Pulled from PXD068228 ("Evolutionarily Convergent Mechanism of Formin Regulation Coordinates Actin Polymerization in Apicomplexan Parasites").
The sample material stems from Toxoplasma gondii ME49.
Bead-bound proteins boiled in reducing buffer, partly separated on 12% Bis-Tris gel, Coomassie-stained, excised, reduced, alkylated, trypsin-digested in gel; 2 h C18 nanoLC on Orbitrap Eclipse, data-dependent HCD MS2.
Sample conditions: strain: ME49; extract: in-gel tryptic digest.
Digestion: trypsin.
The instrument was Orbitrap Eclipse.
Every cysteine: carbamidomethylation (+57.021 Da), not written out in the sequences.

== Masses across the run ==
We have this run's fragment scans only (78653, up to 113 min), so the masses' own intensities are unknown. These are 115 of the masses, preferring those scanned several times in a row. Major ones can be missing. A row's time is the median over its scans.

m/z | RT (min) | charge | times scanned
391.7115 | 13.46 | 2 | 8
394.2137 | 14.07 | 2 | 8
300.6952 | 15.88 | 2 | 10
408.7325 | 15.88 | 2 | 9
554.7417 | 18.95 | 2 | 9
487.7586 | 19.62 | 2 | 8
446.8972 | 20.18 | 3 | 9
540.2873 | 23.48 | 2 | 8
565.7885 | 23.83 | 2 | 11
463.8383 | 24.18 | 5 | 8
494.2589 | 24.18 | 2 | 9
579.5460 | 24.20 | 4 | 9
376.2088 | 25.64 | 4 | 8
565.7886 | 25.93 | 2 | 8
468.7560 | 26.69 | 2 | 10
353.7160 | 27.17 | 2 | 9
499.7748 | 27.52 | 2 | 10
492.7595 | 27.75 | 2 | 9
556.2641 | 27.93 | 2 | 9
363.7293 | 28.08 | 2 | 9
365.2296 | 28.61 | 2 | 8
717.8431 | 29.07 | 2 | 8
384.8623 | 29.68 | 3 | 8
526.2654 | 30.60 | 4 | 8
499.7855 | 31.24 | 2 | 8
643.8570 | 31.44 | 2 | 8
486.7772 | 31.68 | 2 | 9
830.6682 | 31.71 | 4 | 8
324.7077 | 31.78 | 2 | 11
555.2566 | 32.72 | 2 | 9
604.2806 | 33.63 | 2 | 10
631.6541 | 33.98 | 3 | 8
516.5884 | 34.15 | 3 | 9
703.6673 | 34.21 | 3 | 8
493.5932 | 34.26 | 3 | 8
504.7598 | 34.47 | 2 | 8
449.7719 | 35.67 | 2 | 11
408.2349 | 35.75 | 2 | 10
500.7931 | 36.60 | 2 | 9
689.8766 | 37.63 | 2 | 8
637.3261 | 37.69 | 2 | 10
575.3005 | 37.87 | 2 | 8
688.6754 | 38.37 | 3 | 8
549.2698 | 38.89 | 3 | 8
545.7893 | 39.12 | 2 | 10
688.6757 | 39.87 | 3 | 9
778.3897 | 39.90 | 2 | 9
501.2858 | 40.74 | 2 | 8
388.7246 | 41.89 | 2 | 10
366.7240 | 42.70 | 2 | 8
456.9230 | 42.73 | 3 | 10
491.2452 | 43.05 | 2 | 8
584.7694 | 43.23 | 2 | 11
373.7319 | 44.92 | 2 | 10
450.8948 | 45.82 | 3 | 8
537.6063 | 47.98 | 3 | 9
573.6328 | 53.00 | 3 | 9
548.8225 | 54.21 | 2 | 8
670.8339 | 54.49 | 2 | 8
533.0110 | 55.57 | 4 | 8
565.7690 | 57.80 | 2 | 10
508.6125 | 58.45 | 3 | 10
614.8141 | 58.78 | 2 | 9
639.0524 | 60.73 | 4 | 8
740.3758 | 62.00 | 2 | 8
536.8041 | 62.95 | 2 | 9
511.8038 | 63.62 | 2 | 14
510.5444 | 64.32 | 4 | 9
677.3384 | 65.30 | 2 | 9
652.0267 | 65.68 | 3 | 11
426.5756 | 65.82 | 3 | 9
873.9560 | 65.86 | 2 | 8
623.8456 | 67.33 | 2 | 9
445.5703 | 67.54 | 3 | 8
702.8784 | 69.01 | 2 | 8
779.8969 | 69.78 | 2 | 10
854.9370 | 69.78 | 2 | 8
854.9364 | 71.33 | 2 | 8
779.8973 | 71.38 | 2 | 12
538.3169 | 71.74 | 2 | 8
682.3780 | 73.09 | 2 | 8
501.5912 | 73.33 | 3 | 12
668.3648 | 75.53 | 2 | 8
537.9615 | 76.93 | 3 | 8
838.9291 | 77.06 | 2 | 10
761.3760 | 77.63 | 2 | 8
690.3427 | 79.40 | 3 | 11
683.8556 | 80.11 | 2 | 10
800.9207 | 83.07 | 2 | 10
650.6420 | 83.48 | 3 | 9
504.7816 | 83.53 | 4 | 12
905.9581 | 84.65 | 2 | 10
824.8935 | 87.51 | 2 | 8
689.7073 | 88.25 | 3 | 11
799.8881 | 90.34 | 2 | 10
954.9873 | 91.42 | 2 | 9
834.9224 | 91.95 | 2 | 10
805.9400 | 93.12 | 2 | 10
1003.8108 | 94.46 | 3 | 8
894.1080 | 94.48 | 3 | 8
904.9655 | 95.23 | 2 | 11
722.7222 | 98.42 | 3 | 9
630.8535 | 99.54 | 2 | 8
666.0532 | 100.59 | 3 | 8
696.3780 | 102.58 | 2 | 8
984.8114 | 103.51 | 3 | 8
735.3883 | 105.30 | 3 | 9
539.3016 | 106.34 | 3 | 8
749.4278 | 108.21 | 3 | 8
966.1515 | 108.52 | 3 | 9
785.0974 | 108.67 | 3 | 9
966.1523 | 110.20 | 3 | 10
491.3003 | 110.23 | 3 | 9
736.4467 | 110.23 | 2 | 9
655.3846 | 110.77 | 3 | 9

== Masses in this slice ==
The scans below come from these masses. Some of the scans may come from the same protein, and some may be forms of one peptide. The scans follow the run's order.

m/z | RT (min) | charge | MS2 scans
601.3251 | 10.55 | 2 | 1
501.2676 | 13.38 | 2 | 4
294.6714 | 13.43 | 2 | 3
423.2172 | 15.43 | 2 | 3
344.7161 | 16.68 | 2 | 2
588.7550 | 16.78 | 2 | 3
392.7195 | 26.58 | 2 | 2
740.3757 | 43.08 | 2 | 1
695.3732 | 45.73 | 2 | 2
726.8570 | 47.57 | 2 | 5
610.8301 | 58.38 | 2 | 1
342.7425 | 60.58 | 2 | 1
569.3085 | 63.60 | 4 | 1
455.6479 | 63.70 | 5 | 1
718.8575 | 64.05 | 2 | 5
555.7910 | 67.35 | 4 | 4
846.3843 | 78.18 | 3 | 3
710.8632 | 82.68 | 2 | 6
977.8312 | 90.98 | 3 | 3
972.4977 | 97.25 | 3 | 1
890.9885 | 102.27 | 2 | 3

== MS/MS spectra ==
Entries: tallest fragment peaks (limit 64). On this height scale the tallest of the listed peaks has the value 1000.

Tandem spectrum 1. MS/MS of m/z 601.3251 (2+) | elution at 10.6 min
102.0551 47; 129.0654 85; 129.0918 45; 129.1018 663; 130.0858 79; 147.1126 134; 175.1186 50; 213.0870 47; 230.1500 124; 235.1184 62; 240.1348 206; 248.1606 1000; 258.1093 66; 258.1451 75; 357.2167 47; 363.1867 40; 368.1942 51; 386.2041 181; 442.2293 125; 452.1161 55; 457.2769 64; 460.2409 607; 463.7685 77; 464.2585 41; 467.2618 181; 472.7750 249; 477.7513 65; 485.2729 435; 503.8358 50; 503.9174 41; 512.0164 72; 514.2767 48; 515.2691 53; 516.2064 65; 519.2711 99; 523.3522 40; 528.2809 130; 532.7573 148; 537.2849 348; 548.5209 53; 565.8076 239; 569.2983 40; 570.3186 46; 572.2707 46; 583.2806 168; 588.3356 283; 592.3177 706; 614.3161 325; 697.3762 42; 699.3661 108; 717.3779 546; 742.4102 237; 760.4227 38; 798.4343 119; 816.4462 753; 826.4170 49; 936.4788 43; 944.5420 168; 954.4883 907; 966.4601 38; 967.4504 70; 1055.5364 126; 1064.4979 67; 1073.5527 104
Annotated peaks: y1 +R at 175.1186, y7 at 816.4462, y8 +K at 944.5420, y8++ at 472.7750, b2 +QE at 258.1093, b3 +K at 386.2041, y7-H2O at 798.4343, y8-H2O++ at 463.7685, y8-NH3++ at 464.2585, b3-H2O at 368.1942, precursor-H2O++ at 592.3177, imm. E at 102.0551
Leading candidate: QEKAQARSQR
Probability: 45%
Protein: Serine:pyruvate/alanine:glyoxylate aminotransferase (TGME49_239520, S8F7R6), if the peptide is right

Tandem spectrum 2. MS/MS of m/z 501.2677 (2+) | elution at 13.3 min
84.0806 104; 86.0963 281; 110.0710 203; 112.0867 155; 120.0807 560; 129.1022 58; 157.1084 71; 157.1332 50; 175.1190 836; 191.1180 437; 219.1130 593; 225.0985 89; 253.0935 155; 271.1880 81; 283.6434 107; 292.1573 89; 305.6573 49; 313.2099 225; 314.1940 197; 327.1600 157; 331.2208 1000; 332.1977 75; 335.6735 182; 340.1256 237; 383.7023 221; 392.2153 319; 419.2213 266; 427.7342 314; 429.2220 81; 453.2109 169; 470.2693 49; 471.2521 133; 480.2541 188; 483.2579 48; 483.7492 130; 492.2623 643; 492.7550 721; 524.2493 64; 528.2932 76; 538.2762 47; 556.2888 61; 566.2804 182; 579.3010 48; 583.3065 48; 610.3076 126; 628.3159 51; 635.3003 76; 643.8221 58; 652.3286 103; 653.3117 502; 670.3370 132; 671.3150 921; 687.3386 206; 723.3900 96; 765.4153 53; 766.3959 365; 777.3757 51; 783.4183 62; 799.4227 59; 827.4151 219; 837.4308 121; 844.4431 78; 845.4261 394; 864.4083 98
Annotated peaks: y1 +R at 175.1190, y2 +R at 331.2208, y4 +HD at 583.3065, y4++ at 292.1573, y5 +S at 670.3370, y5++ at 335.6735, y6 +L at 783.4183, y6++ at 392.2153, y7++ +A at 427.7342, b2 +FA at 219.1130, b3 +L at 332.1977, b5 +SH at 556.2888, b6 +D at 671.3150, b7 +R at 827.4151, y1-H2O at 157.1084, y2-H2O at 313.2099, y2-NH3 at 314.1940, y3-NH3 at 429.2220, y4-NH3 at 566.2804, y4-NH3++ at 283.6434, y5-H2O at 652.3286, y6-H2O at 765.4153, y6-NH3 at 766.3959, y6-NH3++ at 383.7023, y7-NH3 at 837.4308, b5-H2O at 538.2762, b6-H2O++ at 327.1600, a2 at 191.1180, a5 at 528.2932, a7 at 799.4227, precursor-H2O++ at 492.2623, precursor-NH3++ at 492.7550, internal-SH at 225.0985, internal-HD at 253.0935, internal-SHD at 340.1256, internal-LSHD at 453.2109, imm. L/I at 86.0963, imm. H at 110.0710, imm. R-NH3 at 112.0867, imm. F at 120.0807
Leading candidate: FALSHDRR
Probability: 99%
Protein: Eukaryotic translation initiation factor 3 subunit C (TGME49_294620, S8GL66)

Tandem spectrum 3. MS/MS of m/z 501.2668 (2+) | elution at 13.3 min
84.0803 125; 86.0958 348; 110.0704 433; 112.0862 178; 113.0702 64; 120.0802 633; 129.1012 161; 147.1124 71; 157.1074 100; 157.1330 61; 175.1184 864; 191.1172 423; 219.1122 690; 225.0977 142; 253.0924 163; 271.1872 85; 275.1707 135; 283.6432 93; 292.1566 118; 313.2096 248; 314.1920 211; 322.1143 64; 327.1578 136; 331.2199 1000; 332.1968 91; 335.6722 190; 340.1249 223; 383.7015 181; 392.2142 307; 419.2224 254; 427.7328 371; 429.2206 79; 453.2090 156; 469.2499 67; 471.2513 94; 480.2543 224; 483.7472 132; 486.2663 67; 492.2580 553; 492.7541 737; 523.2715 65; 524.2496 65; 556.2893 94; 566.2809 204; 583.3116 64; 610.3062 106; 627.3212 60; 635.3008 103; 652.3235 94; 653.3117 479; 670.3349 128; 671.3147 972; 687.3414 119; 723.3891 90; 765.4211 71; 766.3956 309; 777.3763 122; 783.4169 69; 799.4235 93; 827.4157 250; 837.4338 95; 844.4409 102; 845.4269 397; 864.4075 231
The same precursor as scan 2 and at about the same time. Recurring here: that scan's y1, y2, y4++, y5, y5++, y6, y6++ and y7++.
Annotated peaks: y1 +R at 175.1184, y2 +R at 331.2199, y4++ +HD at 292.1566, y5 +S at 670.3349, y5++ at 335.6722, y6 +L at 783.4169, y6++ at 392.2142, y7++ +A at 427.7328, b2 +FA at 219.1122, b3 +L at 332.1968, b5 +SH at 556.2893, b6 +D at 671.3147, b7 +R at 827.4157, y1-H2O at 157.1074, y2-H2O at 313.2096, y3-NH3 at 429.2206, y4-NH3 at 566.2809, y4-NH3++ at 283.6432, y5-H2O at 652.3235, y6-NH3 at 766.3956, y6-NH3++ at 383.7015, y7-NH3 at 837.4338, b6-H2O++ at 327.1578, a2 at 191.1172, a7 at 799.4235, precursor-H2O++ at 492.2580, precursor-NH3++ at 492.7541, internal-SH at 225.0977, internal-HD at 253.0924, internal-SHD-H2O at 322.1143, internal-SHD at 340.1249, internal-LSHD at 453.2090, imm. L/I at 86.0958, imm. H at 110.0704, imm. R-NH3 at 112.0862, imm. F at 120.0802
Leading candidate: FALSHDRR
Probability: 99%
Protein: Eukaryotic translation initiation factor 3 subunit C (TGME49_294620, S8GL66)

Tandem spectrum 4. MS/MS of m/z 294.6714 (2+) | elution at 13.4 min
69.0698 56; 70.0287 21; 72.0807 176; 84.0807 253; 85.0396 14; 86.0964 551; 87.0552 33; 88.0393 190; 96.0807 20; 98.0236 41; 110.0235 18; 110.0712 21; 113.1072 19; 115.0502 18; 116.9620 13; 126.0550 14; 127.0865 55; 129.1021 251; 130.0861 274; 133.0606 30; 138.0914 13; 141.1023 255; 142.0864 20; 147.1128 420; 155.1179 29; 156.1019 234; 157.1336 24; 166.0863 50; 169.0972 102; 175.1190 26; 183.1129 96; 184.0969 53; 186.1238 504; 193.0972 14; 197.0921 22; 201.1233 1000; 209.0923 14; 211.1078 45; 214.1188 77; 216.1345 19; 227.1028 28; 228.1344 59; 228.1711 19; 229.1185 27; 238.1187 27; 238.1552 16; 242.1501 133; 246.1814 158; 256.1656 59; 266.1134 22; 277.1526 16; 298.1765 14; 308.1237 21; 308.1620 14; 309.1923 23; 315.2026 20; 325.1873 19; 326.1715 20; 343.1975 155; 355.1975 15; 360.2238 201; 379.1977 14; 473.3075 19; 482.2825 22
Annotated peaks: none
Leading candidate: unassigned

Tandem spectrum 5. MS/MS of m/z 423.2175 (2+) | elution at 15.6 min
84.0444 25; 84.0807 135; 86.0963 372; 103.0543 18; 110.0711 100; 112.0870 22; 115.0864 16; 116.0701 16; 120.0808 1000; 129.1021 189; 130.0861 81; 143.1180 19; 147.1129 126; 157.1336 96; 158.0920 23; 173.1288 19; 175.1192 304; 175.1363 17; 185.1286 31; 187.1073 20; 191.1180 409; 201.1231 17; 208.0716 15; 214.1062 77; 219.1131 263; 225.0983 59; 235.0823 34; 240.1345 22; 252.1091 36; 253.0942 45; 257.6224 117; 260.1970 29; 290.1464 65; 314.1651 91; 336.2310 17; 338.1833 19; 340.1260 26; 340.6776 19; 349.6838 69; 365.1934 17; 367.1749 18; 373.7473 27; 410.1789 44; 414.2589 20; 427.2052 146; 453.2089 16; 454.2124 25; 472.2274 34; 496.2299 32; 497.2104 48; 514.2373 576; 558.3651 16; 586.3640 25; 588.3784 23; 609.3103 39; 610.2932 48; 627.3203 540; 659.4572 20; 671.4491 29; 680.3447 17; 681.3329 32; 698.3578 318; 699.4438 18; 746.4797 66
Compared with scan 3, the neutral mass is about 156.10 Da lighter. Shared peaks include scan 3's b2 and y1. Moved by the same mass, divided by the ion's charge: that scan's y5 to 514.2373 (y4 here), y5++ to 257.6224 (y4++ here), y6 to 627.3203 (y5 here), y6++ to 314.1651 (y5++ here), y7++ to 349.6838 (y6++ here).
Annotated peaks: y1 +R at 175.1192, y2 +D at 290.1464, y3 +H at 427.2052, y4 +S at 514.2373, y4++ at 257.6224, y5 +L at 627.3203, y5++ at 314.1651, y6 +A at 698.3578, y6++ at 349.6838, b2 +FA at 219.1131, y1-NH3 at 158.0920, y3-NH3 at 410.1789, y4-H2O at 496.2299, y4-NH3 at 497.2104, y5-H2O at 609.3103, y5-NH3 at 610.2932, y6-H2O at 680.3447, y6-NH3 at 681.3329, y6-H2O++ at 340.6776, a2 at 191.1180, internal-AL-CO at 157.1336, internal-LS-CO at 173.1288, internal-AL at 185.1286, internal-LS at 201.1231, internal-SH at 225.0983, internal-HD at 253.0942, internal-LSH at 338.1833, internal-SHD at 340.1260, internal-LSHD at 453.2089, imm. L/I at 86.0963, imm. H at 110.0711, imm. R-NH3 at 112.0870, imm. F at 120.0808
Leading candidate: FALSHDR
Probability: 99%
Protein: Eukaryotic translation initiation factor 3 subunit C (TGME49_294620, S8GL66)

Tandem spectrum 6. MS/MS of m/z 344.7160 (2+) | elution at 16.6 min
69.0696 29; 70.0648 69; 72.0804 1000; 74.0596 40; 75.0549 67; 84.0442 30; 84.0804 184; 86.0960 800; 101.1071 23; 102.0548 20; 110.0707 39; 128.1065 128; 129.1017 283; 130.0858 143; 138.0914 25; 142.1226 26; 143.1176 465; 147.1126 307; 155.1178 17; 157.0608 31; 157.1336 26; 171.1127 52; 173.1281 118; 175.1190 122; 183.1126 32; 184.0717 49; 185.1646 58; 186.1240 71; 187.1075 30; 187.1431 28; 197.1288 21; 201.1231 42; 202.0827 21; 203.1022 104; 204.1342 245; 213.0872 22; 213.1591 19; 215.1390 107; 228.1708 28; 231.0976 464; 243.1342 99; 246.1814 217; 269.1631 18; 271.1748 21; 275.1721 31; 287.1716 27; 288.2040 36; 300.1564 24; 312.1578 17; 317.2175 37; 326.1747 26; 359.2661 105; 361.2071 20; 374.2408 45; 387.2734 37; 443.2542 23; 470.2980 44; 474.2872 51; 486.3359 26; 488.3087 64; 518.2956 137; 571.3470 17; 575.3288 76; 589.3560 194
Annotated peaks: none
Leading candidate: none found

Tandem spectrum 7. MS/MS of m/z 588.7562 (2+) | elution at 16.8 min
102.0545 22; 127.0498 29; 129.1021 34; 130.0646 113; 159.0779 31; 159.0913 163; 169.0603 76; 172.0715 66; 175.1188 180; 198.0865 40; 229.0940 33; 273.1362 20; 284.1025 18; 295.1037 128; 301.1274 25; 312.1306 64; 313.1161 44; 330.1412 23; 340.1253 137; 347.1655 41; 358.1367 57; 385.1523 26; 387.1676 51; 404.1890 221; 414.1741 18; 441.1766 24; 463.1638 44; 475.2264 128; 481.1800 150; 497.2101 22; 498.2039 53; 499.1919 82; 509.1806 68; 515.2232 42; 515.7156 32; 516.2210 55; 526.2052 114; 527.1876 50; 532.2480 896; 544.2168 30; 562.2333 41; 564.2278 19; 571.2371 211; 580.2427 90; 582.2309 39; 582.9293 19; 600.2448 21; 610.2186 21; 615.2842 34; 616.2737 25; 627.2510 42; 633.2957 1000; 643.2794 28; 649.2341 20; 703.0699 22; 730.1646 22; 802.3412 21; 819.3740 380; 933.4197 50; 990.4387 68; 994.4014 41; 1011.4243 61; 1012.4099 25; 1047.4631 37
Annotated peaks: y1 +R at 175.1188, y3 +GD at 347.1655, y4 +G at 404.1890, y5 +A at 475.2264, y6 +G at 532.2480, y7 +T at 633.2957, y8 +W at 819.3740, y9 +N at 933.4197, y10 +G at 990.4387, y11 +G at 1047.4631, b4 at 358.1367, b5 +W at 544.2168, y3-NH3 at 330.1412, y4-NH3 at 387.1676, y6-NH3 at 515.2232, y7-H2O at 615.2842, y7-NH3 at 616.2737, y8-NH3 at 802.3412, y11-NH3++ at 515.7156, b2-H2O at 169.0603, b4-H2O at 340.1253, b5-H2O at 526.2052, b5-NH3 at 527.1876, b6-H2O at 627.2510, a1 at 102.0545, a2 at 159.0779, a5 at 516.2210, precursor-NH3++ at 580.2427, internal-GN at 172.0715, internal-GGN at 229.0940, internal-NW-CO at 273.1362, internal-NW at 301.1274, imm. W at 159.0913
Leading candidate: EGGNWTGAGGDR
Probability: 99%
Protein: Eukaryotic translation initiation factor 3 subunit C (TGME49_294620, S8GL66)

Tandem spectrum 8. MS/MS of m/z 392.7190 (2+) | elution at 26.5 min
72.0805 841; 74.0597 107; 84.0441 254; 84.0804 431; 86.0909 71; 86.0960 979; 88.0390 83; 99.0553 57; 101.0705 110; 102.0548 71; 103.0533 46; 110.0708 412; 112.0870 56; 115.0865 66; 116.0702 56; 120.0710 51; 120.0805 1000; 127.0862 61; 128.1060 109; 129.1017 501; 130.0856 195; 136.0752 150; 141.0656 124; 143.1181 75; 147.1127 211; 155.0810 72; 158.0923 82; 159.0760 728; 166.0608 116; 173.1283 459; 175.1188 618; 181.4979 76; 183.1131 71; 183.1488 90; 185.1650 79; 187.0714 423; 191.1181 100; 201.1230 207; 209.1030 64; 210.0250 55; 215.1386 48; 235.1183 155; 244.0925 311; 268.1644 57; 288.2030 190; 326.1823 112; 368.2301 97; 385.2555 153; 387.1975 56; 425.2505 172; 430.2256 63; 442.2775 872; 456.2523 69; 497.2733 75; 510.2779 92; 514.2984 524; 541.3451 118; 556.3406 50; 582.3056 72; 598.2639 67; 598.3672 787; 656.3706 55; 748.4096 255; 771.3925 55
Annotated peaks: y1 +R at 175.1188, y2 +L at 288.2030, y3 +P at 385.2555, y4 +G at 442.2775, y5 +V at 541.3451, y6 +G at 598.3672, b2 +DA at 187.0714, b3 +G at 244.0925, y1-NH3 at 158.0923, y3-NH3 at 368.2301, y4-NH3 at 425.2505, a1 at 88.0390, a2 at 159.0760, internal-GP-CO at 127.0862, internal-GP at 155.0810, internal-GPL at 268.1644, imm. V at 72.0805, imm. L/I at 86.0960, imm. R-NH3 at 112.0870
Leading candidate: DAGVGPLR
Probability: 99%
Protein: Chaperonin GroS protein (TGME49_273960, S8EZ13)

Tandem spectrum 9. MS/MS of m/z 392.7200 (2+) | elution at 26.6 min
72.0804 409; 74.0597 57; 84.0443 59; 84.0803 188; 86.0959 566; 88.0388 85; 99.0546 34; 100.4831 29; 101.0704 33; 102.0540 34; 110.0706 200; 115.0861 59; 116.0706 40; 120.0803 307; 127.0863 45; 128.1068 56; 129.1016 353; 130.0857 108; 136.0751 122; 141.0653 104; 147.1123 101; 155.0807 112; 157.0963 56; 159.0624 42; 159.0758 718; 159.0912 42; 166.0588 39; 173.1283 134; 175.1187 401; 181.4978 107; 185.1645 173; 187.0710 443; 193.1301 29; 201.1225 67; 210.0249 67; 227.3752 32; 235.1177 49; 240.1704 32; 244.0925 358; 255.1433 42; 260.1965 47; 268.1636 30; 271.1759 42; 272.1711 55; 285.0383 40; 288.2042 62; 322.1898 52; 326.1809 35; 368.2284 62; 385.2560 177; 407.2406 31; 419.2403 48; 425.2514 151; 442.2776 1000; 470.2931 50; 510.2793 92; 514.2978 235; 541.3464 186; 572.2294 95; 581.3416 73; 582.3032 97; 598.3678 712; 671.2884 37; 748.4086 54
Same precursor as scan 8 and at about the same time. Shared peaks include scan 8's b2, b3, y1, y2, y3, y4, y5 and y6.
Annotated peaks: y1 +R at 175.1187, y2 +L at 288.2042, y3 +P at 385.2560, y4 +G at 442.2776, y5 +V at 541.3464, y5++ at 271.1759, y6 +G at 598.3678, b2 +DA at 187.0710, b3 +G at 244.0925, y3-NH3 at 368.2284, y4-NH3 at 425.2514, y6-NH3 at 581.3416, a1 at 88.0388, a2 at 159.0758, internal-GP-CO at 127.0863, internal-GV-CO at 129.1016, internal-GP at 155.0807, internal-GV at 157.0963, internal-GPL at 268.1636, imm. V at 72.0804, imm. L/I at 86.0959
Leading candidate: DAGVGPLR
Probability: 99%
Protein: Chaperonin GroS protein (TGME49_273960, S8EZ13)

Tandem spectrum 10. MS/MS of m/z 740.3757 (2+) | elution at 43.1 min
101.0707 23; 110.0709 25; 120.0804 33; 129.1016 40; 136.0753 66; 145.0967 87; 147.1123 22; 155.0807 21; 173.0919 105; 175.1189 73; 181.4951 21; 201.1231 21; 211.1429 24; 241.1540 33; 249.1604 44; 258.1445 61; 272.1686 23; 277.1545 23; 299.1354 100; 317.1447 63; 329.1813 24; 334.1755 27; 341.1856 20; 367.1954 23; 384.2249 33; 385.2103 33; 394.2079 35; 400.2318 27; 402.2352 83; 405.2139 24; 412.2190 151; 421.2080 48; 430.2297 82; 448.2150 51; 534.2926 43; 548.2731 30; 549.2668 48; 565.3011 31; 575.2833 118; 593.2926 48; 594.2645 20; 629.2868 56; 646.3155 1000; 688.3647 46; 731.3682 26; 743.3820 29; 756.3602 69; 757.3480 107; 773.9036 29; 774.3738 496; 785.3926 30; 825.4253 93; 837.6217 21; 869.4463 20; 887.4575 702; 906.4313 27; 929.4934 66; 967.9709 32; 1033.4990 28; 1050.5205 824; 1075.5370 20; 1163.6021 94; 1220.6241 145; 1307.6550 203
Annotated peaks: y1 +R at 175.1189, y4 +GSE at 448.2150, y5 +T at 549.2668, y6 +P at 646.3155, y7 +Q at 774.3738, y8 +L at 887.4575, y9 +Y at 1050.5205, y10 +L at 1163.6021, y11 +G at 1220.6241, y12 +S at 1307.6550, b2 +TA at 173.0919, b4 +SG at 317.1447, b5 +L at 430.2297, b6 +Y at 593.2926, y6-NH3 at 629.2868, y7-H2O at 756.3602, y7-NH3 at 757.3480, y8-H2O at 869.4463, y9-NH3 at 1033.4990, b2-H2O at 155.0807, b4-H2O at 299.1354, b5-H2O at 412.2190, b6-H2O at 575.2833, b7-H2O at 688.3647, a2 at 145.0967, a5 at 402.2352, a6 at 565.3011, precursor-H2O++ at 731.3682, internal-LY-CO at 249.1604, internal-SGL at 258.1445, internal-LY at 277.1545, internal-ASGL at 329.1813, internal-GLY at 334.1755, internal-YLQ at 405.2139, internal-SGLY at 421.2080, imm. Q at 101.0707, imm. Y at 136.0753
Leading candidate: TASGLYLQPTGSER
Probability: 99%
Protein: Chaperonin GroS protein (TGME49_273960, S8EZ13)

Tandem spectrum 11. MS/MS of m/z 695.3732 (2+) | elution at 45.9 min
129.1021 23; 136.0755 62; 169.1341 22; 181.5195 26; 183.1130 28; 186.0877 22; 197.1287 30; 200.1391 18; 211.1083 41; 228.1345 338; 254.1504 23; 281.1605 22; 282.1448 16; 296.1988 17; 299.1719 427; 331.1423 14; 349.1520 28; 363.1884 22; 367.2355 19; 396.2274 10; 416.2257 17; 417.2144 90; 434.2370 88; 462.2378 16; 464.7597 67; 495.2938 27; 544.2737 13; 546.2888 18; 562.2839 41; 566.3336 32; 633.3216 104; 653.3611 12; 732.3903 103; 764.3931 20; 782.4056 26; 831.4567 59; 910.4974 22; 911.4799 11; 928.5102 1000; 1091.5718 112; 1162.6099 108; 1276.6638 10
Annotated peaks: y3 +SEK at 363.1884, y5 +QA at 562.2839, y6 +A at 633.3216, y7 +V at 732.3903, y8 +V at 831.4567, y9 +P at 928.5102, y9++ at 464.7597, y10 +Y at 1091.5718, y10++ at 546.2888, y11 +A at 1162.6099, y12 +N at 1276.6638, b2 +LN at 228.1345, b3 +A at 299.1719, b4 +Y at 462.2378, y1-H2O at 129.1021, y5-H2O at 544.2737, y9-H2O at 910.4974, y9-NH3 at 911.4799, b2-NH3 at 211.1083, b3-H2O at 281.1605, b3-NH3 at 282.1448, a2 at 200.1391, a4 at 434.2370, internal-PV-CO at 169.1341, internal-NA at 186.0877, internal-PV at 197.1287, internal-PVV at 296.1988, internal-NAY at 349.1520, internal-PVVA at 367.2355, internal-PVVAQ at 495.2938, internal-PVVAQA at 566.3336, imm. Y at 136.0755
Leading candidate: LNAYPVVAQASEK
Probability: 99%
Protein: TB2/DP1, HVA22 family protein (TGME49_257040, A0A125YT51)

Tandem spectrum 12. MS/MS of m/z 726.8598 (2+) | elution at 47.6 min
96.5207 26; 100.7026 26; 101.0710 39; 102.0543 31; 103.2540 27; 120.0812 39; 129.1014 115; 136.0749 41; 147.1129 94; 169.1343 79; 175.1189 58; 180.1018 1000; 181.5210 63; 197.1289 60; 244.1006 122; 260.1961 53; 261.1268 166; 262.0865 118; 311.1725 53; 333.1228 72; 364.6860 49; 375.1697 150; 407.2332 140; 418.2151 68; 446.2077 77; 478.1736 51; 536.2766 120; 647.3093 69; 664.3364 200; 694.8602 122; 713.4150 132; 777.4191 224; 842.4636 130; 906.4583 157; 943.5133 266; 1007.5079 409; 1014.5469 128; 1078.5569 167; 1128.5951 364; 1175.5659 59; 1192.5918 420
Annotated peaks: y1 +K at 147.1129, y2 +L at 260.1961, y3 +M(+15.99) at 407.2332, y4 +E at 536.2766, y5 +Q at 664.3364, y6 +I at 777.4191, y7 +E at 906.4583, y8 +T at 1007.5079, y9 +A at 1078.5569, y10 +N at 1192.5918, b2 +LM(+15.99) at 261.1268, b3 +N at 375.1697, b4 +A at 446.2077, y1-H2O at 129.1014, y5-NH3 at 647.3093, y7-CH4SO at 842.4636, y8-CH4SO at 943.5133, y9-CH4SO at 1014.5469, y10-CH4SO at 1128.5951, y10-NH3 at 1175.5659, b2-CH4SO at 197.1289, b3-CH4SO at 311.1725, a4 at 418.2151, precursor-CH4SO++ at 694.8602, internal-M(+15.99)N at 262.0865, internal-M(+15.99)NA at 333.1228, imm. Q at 101.0710, imm. E at 102.0543
Leading candidate: LM(+15.99)NATEIQEM(+15.99)LK
Probability: 99%
Protein: Eukaryotic translation initiation factor 3 subunit C (TGME49_294620, S8GL66)

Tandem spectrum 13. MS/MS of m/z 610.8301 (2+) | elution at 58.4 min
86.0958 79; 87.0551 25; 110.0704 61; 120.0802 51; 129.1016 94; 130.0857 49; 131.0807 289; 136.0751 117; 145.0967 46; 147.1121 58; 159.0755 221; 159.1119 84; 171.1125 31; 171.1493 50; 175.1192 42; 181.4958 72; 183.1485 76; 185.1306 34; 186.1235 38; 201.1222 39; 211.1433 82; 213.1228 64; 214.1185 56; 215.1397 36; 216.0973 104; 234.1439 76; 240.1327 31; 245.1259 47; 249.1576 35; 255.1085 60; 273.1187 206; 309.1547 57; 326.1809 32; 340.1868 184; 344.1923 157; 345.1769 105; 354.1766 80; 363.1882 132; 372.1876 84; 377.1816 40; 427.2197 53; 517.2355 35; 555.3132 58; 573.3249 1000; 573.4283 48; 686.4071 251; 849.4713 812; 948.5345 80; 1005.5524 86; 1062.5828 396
Annotated peaks: y1 +K at 147.1121, y2 +S at 234.1439, y3 +E at 363.1882, y5 +PI at 573.3249, y6 +L at 686.4071, y7 +Y at 849.4713, y8 +V at 948.5345, y9 +G at 1005.5524, y10 +G at 1062.5828, b2 +SA at 159.0755, b3 +G at 216.0973, b4 +G at 273.1187, b5 +V at 372.1876, y1-H2O at 129.1016, y1-NH3 at 130.0857, y3-H2O at 345.1769, y5-H2O at 555.3132, b4-H2O at 255.1085, b5-H2O at 354.1766, b6-H2O at 517.2355, a2 at 131.0807, a4 at 245.1259, a5 at 344.1923, internal-LP-CO at 183.1485, internal-LP at 211.1433, internal-GGV at 214.1185, internal-PIE at 340.1868, internal-GGVY at 377.1816, internal-PIES at 427.2197, imm. L/I at 86.0958, imm. Y at 136.0751
Leading candidate: SAGGVYLPIESK
Probability: 99%
Protein: Chaperonin GroS protein (TGME49_273960, S8EZ13)

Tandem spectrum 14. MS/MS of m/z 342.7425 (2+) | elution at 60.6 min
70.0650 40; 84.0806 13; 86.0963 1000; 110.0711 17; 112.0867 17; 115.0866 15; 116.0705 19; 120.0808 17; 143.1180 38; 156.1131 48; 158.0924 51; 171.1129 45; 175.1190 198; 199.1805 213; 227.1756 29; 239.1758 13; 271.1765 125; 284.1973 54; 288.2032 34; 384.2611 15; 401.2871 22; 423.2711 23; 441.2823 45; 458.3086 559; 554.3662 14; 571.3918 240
Annotated peaks: none
Leading candidate: unidentified

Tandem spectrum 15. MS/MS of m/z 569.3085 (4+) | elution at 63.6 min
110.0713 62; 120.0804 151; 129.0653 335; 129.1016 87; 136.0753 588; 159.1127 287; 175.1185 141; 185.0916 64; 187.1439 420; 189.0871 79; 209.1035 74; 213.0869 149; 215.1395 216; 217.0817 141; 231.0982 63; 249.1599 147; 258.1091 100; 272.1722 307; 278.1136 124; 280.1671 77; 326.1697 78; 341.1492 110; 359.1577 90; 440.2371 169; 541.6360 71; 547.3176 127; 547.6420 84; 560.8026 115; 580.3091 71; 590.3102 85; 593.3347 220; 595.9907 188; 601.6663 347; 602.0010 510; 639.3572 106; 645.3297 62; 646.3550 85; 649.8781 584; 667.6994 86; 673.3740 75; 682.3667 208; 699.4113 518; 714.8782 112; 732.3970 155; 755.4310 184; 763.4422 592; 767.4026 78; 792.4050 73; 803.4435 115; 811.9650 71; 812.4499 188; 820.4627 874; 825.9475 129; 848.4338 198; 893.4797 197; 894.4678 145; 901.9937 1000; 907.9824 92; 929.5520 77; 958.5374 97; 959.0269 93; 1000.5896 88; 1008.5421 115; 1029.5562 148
Annotated peaks: y1 +R at 175.1185, y3 +HQ at 440.2371, y5 +LE at 682.3667, y8 +PHL at 1029.5562, y9++ +R at 593.3347, y10++ +I at 649.8781, y11++ +V at 699.4113, y12++ +Q at 763.4422, y13++ +N at 820.4627, y14++ +Y at 901.9937, y14+++ at 601.6663, y15++ +I at 958.5374, y15+++ at 639.3572, b2 +GA at 129.0653, b3 +E at 258.1091, b4 +T at 359.1577, y14-NH3++ at 893.4797, b4-H2O at 341.1492, internal-TI-CO at 187.1439, internal-ET-H2O at 213.0869, internal-TI at 215.1395, internal-ET at 231.0982, internal-YN at 278.1136, imm. H at 110.0713, imm. Y at 136.0753, y14+++ isotope at 602.0010
Leading candidate: GAETIYNQVIRPHLLEHQR
Probability: 99%
Protein: TB2/DP1, HVA22 family protein (TGME49_257040, A0A125YT51)

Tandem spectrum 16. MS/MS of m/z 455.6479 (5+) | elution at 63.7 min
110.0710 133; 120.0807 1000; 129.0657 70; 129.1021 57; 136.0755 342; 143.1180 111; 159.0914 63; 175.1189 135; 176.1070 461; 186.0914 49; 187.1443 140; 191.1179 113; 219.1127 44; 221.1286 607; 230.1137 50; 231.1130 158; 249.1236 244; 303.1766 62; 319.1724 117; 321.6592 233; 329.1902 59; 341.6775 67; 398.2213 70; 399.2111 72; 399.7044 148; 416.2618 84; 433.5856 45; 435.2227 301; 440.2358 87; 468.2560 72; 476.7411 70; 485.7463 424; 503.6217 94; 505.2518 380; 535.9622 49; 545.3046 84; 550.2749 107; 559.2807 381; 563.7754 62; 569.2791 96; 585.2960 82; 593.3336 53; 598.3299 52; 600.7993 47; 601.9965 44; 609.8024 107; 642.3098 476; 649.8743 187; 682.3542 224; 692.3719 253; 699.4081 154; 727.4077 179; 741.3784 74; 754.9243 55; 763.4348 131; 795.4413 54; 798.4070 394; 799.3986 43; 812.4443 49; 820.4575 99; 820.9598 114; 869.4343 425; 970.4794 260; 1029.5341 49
Same neutral mass as scan 15, at another charge and at about the same time. Recurring here: that scan's y1, y3, y5, y9++, y10++, y11++, y12++ and y13++.
Annotated peaks: y1 +R at 175.1189, y2 +Q at 303.1766, y3 +H at 440.2358, y4 +E at 569.2791, y5 +L at 682.3542, y6 +L at 795.4413, y6++ at 398.2213, y9++ +RPH at 593.3336, y10++ +I at 649.8743, y10+++ at 433.5856, y11++ +V at 699.4081, y12++ +Q at 763.4348, y13++ +N at 820.4575, b2 +GA at 129.0657, y12-NH3++ at 754.9243, a3 at 230.1137, imm. H at 110.0710, imm. Y at 136.0755, y13++ isotope at 820.9598
Leading candidate: GAETIYNQVIRPHLLEHQR
Probability: 99%
Protein: TB2/DP1, HVA22 family protein (TGME49_257040, A0A125YT51)
Probable second peptide in the scan: FTFTAGVHWSGR/3 at m/z 455.90, with b2 at 249.1236, y3 at 319.1724, y4 at 505.2518, y5 at 642.3098, y6 at 741.3784, y8 at 869.4343, y9 at 970.4794

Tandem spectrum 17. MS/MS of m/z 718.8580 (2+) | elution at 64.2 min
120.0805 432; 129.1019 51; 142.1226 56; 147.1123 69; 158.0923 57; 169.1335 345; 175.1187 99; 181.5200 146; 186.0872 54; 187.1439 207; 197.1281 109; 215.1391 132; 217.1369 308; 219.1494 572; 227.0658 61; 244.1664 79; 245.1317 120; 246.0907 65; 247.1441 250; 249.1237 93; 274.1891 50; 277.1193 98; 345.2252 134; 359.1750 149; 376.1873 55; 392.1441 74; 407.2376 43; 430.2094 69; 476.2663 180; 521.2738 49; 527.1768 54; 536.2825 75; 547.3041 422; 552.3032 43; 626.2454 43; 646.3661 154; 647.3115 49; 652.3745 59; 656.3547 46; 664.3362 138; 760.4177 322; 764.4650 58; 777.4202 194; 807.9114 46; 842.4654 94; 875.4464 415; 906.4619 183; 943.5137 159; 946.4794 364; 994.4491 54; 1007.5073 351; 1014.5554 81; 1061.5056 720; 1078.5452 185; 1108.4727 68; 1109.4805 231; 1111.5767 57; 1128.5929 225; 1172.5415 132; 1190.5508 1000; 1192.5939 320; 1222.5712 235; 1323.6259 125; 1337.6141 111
Against scan 12, this peptide measures about 16.00 Da lighter. Recurring here: that scan's y3, y4, y5, y6, y7, y8, y9 and y10. Shifted by that mass: that scan's b3 to 359.1750, b4 to 430.2094.
Annotated peaks: y1 +K at 147.1123, y3 +M(+15.99)L at 407.2376, y4 +E at 536.2825, y5 +Q at 664.3362, y6 +I at 777.4202, y7 +E at 906.4619, y8 +T at 1007.5073, y9 +A at 1078.5452, y10 +N at 1192.5939, y11 +M at 1323.6259, b2 +LM at 245.1317, b3 +N at 359.1750, b4 +A at 430.2094, y1-H2O at 129.1019, y5-NH3 at 647.3115, y7-CH4SO at 842.4654, y8-CH4SO at 943.5137, y9-NH3 at 1061.5056, y10-CH4SO at 1128.5929, a2 at 217.1369
Leading candidate: LMNATEIQEM(+15.99)LK
Probability: 99%
Protein: Eukaryotic translation initiation factor 3 subunit C (TGME49_294620, S8GL66)
Probable second peptide in the scan: VFEDADNVAMAVR/2 at m/z 718.85, with y1 at 175.1187, b2 at 247.1441, y2 at 274.1891, y3 at 345.2252, b3 at 376.1873, y4 at 476.2663, y5 at 547.3041, y7 at 760.4177, y8 at 875.4464, y9 at 946.4794, y11 at 1190.5508, y12 at 1337.6141

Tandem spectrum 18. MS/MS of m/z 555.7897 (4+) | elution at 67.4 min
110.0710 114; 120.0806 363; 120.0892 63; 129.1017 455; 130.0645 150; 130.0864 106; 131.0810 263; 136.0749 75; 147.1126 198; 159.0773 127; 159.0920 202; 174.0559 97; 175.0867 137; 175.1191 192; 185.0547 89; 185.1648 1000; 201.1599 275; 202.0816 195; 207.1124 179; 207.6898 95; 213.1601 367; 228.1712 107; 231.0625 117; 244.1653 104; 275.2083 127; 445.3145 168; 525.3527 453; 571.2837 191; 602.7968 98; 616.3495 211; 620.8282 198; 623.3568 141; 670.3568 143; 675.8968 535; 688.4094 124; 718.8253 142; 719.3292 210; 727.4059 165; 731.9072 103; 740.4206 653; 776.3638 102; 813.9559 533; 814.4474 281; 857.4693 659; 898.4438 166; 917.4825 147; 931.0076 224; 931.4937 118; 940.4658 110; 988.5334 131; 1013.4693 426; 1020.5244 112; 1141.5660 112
Annotated peaks: y1 +R at 175.1191, y9++ at 525.3527, y12++ +GED at 675.8968, y13++ +E at 740.4206, y14++ +F at 813.9559, y15++ +S at 857.4693, y16++ +F at 931.0076, b2 +SA at 159.0773, y13-NH3++ at 731.9072, a2 at 131.0810, imm. F at 120.0806
Leading candidate: SASNFSFEGEDIRGPIKPLR
Probability: 90%
Protein: Chaperonin GroS protein (TGME49_273960, S8EZ13)

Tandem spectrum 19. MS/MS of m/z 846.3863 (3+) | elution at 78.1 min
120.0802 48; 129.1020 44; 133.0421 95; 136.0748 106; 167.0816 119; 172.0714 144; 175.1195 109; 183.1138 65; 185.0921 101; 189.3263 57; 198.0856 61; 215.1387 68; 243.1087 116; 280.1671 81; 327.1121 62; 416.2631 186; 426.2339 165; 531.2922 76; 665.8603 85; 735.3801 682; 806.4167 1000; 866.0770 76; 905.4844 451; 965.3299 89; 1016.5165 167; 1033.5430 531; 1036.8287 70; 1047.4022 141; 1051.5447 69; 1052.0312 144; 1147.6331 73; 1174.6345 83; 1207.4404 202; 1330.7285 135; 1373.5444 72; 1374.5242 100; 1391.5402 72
Annotated peaks: y1 +R at 175.1195, y3 +LQ at 416.2631, y4 +D at 531.2922, y6 +GF at 735.3801, y7 +A at 806.4167, y8 +V at 905.4844, y9 +Q at 1033.5430, y12 +PSI at 1330.7285, y12++ at 665.8603, b2 +GN at 172.0714, b3 +A at 243.1087, b11 at 1047.4022, b12 +C at 1207.4404, b14 +PS at 1391.5402, y9-NH3 at 1016.5165, internal-PS-H2O at 167.0816, internal-PS at 185.0921, internal-PSIQ at 426.2339, imm. F at 120.0802, imm. C(cam) at 133.0421
Leading candidate: GNAPSSM(+15.99)GAEECPSIQVAGFDLQR
Probability: 99%
Protein: TB2/DP1, HVA22 family protein (TGME49_257040, A0A125YT51)

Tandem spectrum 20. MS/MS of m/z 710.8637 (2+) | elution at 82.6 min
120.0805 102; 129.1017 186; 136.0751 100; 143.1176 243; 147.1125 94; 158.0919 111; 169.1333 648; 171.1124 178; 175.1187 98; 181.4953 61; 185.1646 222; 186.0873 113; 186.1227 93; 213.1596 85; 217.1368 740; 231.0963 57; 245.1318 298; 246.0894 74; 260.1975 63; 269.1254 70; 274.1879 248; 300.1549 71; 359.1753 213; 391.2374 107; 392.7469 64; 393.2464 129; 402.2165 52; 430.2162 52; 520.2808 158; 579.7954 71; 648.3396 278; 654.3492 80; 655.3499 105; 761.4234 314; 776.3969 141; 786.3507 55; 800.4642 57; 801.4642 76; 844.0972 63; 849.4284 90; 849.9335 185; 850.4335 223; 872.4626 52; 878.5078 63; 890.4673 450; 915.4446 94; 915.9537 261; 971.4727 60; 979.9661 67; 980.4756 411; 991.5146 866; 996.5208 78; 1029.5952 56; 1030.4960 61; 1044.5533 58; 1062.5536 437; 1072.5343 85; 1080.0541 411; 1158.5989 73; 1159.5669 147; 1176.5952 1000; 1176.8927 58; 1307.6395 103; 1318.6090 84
Relative to scan 17, the neutral mass is about 15.99 Da lighter. Shared peaks include scan 17's b2, b3, b4 and y1. Moved by the same mass: that scan's y4 to 520.2808, y5 to 648.3396, y6 to 761.4234, y7 to 890.4673, y8 to 991.5146.
Annotated peaks: y1 +K at 147.1125, y2 +L at 260.1975, y3 +M at 391.2374, y4 +E at 520.2808, y5 +Q at 648.3396, y6 +I at 761.4234, y7 +E at 890.4673, y8 +T at 991.5146, y9 +A at 1062.5536, y10 +N at 1176.5952, y11 +M at 1307.6395, b2 +LM at 245.1318, b3 +N at 359.1753, b4 +A at 430.2162, b9 at 1030.4960, y1-H2O at 129.1017, y7-H2O at 872.4626, y10-NH3 at 1159.5669, y10-H2O++ at 579.7954, a2 at 217.1368, a4 at 402.2165, internal-NA-CO at 158.0919, internal-NA at 186.0873, internal-TE at 231.0963, internal-MN at 246.0894
Leading candidate: LMNATEIQEMLK
Probability: 99%
Protein: Eukaryotic translation initiation factor 3 subunit C (TGME49_294620, S8GL66)

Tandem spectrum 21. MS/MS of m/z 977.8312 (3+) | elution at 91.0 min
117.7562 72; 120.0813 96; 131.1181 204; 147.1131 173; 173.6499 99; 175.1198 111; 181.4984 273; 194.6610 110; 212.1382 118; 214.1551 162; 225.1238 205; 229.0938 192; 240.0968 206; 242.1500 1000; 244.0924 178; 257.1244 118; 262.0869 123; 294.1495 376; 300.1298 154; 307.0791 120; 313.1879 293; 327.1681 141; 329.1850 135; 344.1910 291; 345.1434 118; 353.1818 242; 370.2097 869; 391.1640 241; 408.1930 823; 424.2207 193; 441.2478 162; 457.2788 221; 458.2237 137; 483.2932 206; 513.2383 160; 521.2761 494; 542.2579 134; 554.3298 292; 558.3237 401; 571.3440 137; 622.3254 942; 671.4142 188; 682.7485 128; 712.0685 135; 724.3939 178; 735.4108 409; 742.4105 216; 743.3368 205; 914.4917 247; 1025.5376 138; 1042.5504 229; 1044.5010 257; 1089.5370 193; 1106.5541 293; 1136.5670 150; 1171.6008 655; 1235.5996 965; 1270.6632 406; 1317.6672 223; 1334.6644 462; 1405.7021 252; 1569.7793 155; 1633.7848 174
Annotated peaks: y1 +K at 147.1131, y2 +M(+15.99) at 294.1495, y3 +N at 408.1930, y4 +L at 521.2761, y5 +T at 622.3254, y6 +L at 735.4108, y9 +QNE at 1106.5541, y10 +E at 1235.5996, y11 +V at 1334.6644, y12 +A at 1405.7021, y14 +NN at 1633.7848, b2 +LQ at 242.1500, b3 +Q at 370.2097, b4 +L at 483.2932, b5 +A at 554.3298, b7 +ST at 742.4105, y3-CH4SO at 344.1910, y3-NH3 at 391.1640, y4-CH4SO at 457.2788, y5-CH4SO at 558.3237, y6-CH4SO at 671.4142, y7-NH3++ at 424.2207, y8-CH4SO at 914.4917, y9-CH4SO at 1042.5504, y9-NH3 at 1089.5370, y10-CH4SO at 1171.6008, y11-CH4SO at 1270.6632, b2-NH3 at 225.1238, b3-NH3 at 353.1818, b7-H2O at 724.3939, a2 at 214.1551, internal-NN at 229.0938, internal-EN at 244.0924, internal-QQ at 257.1244, internal-NM(+15.99) at 262.0869, internal-NNA at 300.1298, internal-QLA at 313.1879, internal-TLN at 329.1850, internal-TEN at 345.1434, internal-QQLA at 441.2478, internal-LTEN at 458.2237
Leading candidate: LQQLASTLTENVNNAVEQNELTLNM(+15.99)K
Probability: 99%
Protein: Eukaryotic translation initiation factor 3 subunit C (TGME49_294620, S8GL66)

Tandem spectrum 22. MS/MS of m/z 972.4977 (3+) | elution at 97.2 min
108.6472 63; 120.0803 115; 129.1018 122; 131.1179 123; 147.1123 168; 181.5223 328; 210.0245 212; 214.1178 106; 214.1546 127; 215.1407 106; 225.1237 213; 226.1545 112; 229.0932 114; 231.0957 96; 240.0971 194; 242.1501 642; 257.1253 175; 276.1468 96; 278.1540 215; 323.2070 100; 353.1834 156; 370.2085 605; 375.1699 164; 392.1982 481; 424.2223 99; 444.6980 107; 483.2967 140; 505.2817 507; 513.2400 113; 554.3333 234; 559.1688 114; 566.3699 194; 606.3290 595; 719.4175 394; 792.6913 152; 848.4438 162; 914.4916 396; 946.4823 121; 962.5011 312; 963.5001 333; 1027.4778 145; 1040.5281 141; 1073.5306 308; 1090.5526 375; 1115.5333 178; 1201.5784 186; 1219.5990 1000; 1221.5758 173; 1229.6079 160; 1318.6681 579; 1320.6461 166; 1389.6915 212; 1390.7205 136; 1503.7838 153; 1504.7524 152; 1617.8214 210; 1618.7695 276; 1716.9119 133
Relative to scan 21, this peptide measures about 16.00 Da lighter. The peaks in common include that scan's b2, b3, b4, b5 and y1. Moved by the same mass: scan 21's y2 to 278.1540, y3 to 392.1982, y4 to 505.2817, y5 to 606.3290, y6 to 719.4175.
Annotated peaks: y1 +K at 147.1123, y2 +M at 278.1540, y3 +N at 392.1982, y4 +L at 505.2817, y5 +T at 606.3290, y6 +L at 719.4175, y7 +E at 848.4438, y8 +N at 962.5011, y9 +Q at 1090.5526, y10 +E at 1219.5990, y11 +V at 1318.6681, y12 +A at 1389.6915, y14 +NN at 1617.8214, b2 +LQ at 242.1501, b3 +Q at 370.2085, b4 +L at 483.2967, b5 +A at 554.3333, y1-H2O at 129.1018, y3-NH3 at 375.1699, y9-NH3 at 1073.5306, y10-H2O at 1201.5784, b2-NH3 at 225.1237, b3-NH3 at 353.1834, a2 at 214.1546, internal-NV at 214.1178, internal-TL at 215.1407, internal-NN at 229.0932, internal-TE at 231.0957, internal-QQ at 257.1253, y8 isotope at 963.5001
Leading candidate: LQQLASTLTENVNNAVEQNELTLNMK
Probability: 99%
Protein: Eukaryotic translation initiation factor 3 subunit C (TGME49_294620, S8GL66)

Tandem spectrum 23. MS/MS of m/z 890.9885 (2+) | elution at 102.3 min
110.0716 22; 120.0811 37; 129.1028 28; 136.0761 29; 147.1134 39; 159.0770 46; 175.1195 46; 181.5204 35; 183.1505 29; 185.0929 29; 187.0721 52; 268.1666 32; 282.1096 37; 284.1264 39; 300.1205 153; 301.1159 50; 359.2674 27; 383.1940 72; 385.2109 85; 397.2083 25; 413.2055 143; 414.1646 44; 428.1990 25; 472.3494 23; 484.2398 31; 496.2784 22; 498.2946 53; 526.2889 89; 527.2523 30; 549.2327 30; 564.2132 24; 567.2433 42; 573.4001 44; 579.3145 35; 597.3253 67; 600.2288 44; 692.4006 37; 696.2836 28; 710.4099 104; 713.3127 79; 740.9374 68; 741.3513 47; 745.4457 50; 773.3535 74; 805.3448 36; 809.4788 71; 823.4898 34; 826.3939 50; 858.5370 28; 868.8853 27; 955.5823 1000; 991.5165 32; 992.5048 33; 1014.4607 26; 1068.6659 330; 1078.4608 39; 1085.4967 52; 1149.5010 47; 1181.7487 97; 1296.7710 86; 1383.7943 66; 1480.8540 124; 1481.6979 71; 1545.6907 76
Annotated peaks: y1 +K at 147.1134, y3 +LV at 359.2674, y4 +I at 472.3494, y5 +T at 573.4001, y7 +GD at 745.4457, y8 +L at 858.5370, y9 +P at 955.5823, y10 +L at 1068.6659, y11 +I at 1181.7487, y12 +D at 1296.7710, y13 +S at 1383.7943, y13++ at 692.4006, y14 +P at 1480.8540, y14++ at 740.9374, b2 +DA at 187.0721, b3 +N at 301.1159, b6 +PSD at 600.2288, b7 +I at 713.3127, b8 +L at 826.3939, y1-H2O at 129.1028, b7-NH3 at 696.2836, a2 at 159.0770, internal-PS at 185.0929, internal-PLG at 268.1666, internal-PSD-H2O at 282.1096, internal-PSD at 300.1205, internal-PLGD at 383.1940, internal-PSDI at 413.2055, internal-NPSD at 414.1646, internal-PLGDT at 484.2398, internal-PSDIL at 526.2889, internal-PLGDTI at 597.3253
Leading candidate: DANPSDILPLGDTILVK
Probability: 99%
Protein: Chaperonin GroS protein (TGME49_273960, S8EZ13)

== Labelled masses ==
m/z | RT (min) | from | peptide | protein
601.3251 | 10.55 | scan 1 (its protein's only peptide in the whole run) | QEKAQARSQR (only a guess) | Serine:pyruvate/alanine:glyoxylate aminotransferase (S8F7R6), if the peptide is right (rests on one peptide)
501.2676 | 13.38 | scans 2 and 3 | FALSHDRR | Eukaryotic translation initiation factor 3 subunit C (S8GL66)
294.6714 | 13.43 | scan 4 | unassigned | -
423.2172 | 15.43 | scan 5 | FALSHDR | Eukaryotic translation initiation factor 3 subunit C (S8GL66)
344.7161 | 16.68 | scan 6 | unassigned | -
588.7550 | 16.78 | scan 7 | EGGNWTGAGGDR | Eukaryotic translation initiation factor 3 subunit C (S8GL66)
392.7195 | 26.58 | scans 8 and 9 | DAGVGPLR | Chaperonin GroS protein (S8EZ13)
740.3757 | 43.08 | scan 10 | TASGLYLQPTGSER | Chaperonin GroS protein (S8EZ13)
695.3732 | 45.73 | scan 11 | LNAYPVVAQASEK | TB2/DP1, HVA22 family protein (A0A125YT51)
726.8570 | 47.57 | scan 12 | LM(+15.99)NATEIQEM(+15.99)LK | Eukaryotic translation initiation factor 3 subunit C (S8GL66)
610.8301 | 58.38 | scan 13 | SAGGVYLPIESK | Chaperonin GroS protein (S8EZ13)
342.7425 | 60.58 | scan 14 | unassigned | -
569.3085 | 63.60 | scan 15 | GAETIYNQVIRPHLLEHQR | TB2/DP1, HVA22 family protein (A0A125YT51)
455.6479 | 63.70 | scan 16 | GAETIYNQVIRPHLLEHQR | TB2/DP1, HVA22 family protein (A0A125YT51)
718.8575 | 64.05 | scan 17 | LMNATEIQEM(+15.99)LK | Eukaryotic translation initiation factor 3 subunit C (S8GL66)
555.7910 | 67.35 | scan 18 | SASNFSFEGEDIRGPIKPLR | Chaperonin GroS protein (S8EZ13)
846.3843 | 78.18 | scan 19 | GNAPSSM(+15.99)GAEECPSIQVAGFDLQR | TB2/DP1, HVA22 family protein (A0A125YT51)
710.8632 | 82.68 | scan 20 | LMNATEIQEMLK | Eukaryotic translation initiation factor 3 subunit C (S8GL66)
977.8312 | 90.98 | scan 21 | LQQLASTLTENVNNAVEQNELTLNM(+15.99)K | Eukaryotic translation initiation factor 3 subunit C (S8GL66)
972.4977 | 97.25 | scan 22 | LQQLASTLTENVNNAVEQNELTLNMK | Eukaryotic translation initiation factor 3 subunit C (S8GL66)
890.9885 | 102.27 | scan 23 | DANPSDILPLGDTILVK | Chaperonin GroS protein (S8EZ13)

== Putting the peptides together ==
- Scans 2, 3, 5, 7, 12, 17, 20, 21 and 22: 5 peptides of Eukaryotic translation initiation factor 3 subunit C (TGME49_294620, S8GL66). These scans cover residues 763-774, 846-871, 875-882 and 953-964 of its 971 residues.
- Scans 8, 9, 10, 13, 18 and 23: 5 peptides of Chaperonin GroS protein (TGME49_273960, S8EZ13). These scans cover residues 147-174, 188-199, 270-286 and 294-307 of its 374 residues.
- Scans 11, 15, 16 and 19: 3 peptides of TB2/DP1, HVA22 family protein (TGME49_257040, A0A125YT51). These scans cover residues 6-29, 38-50 and 152-170 of its 217 residues.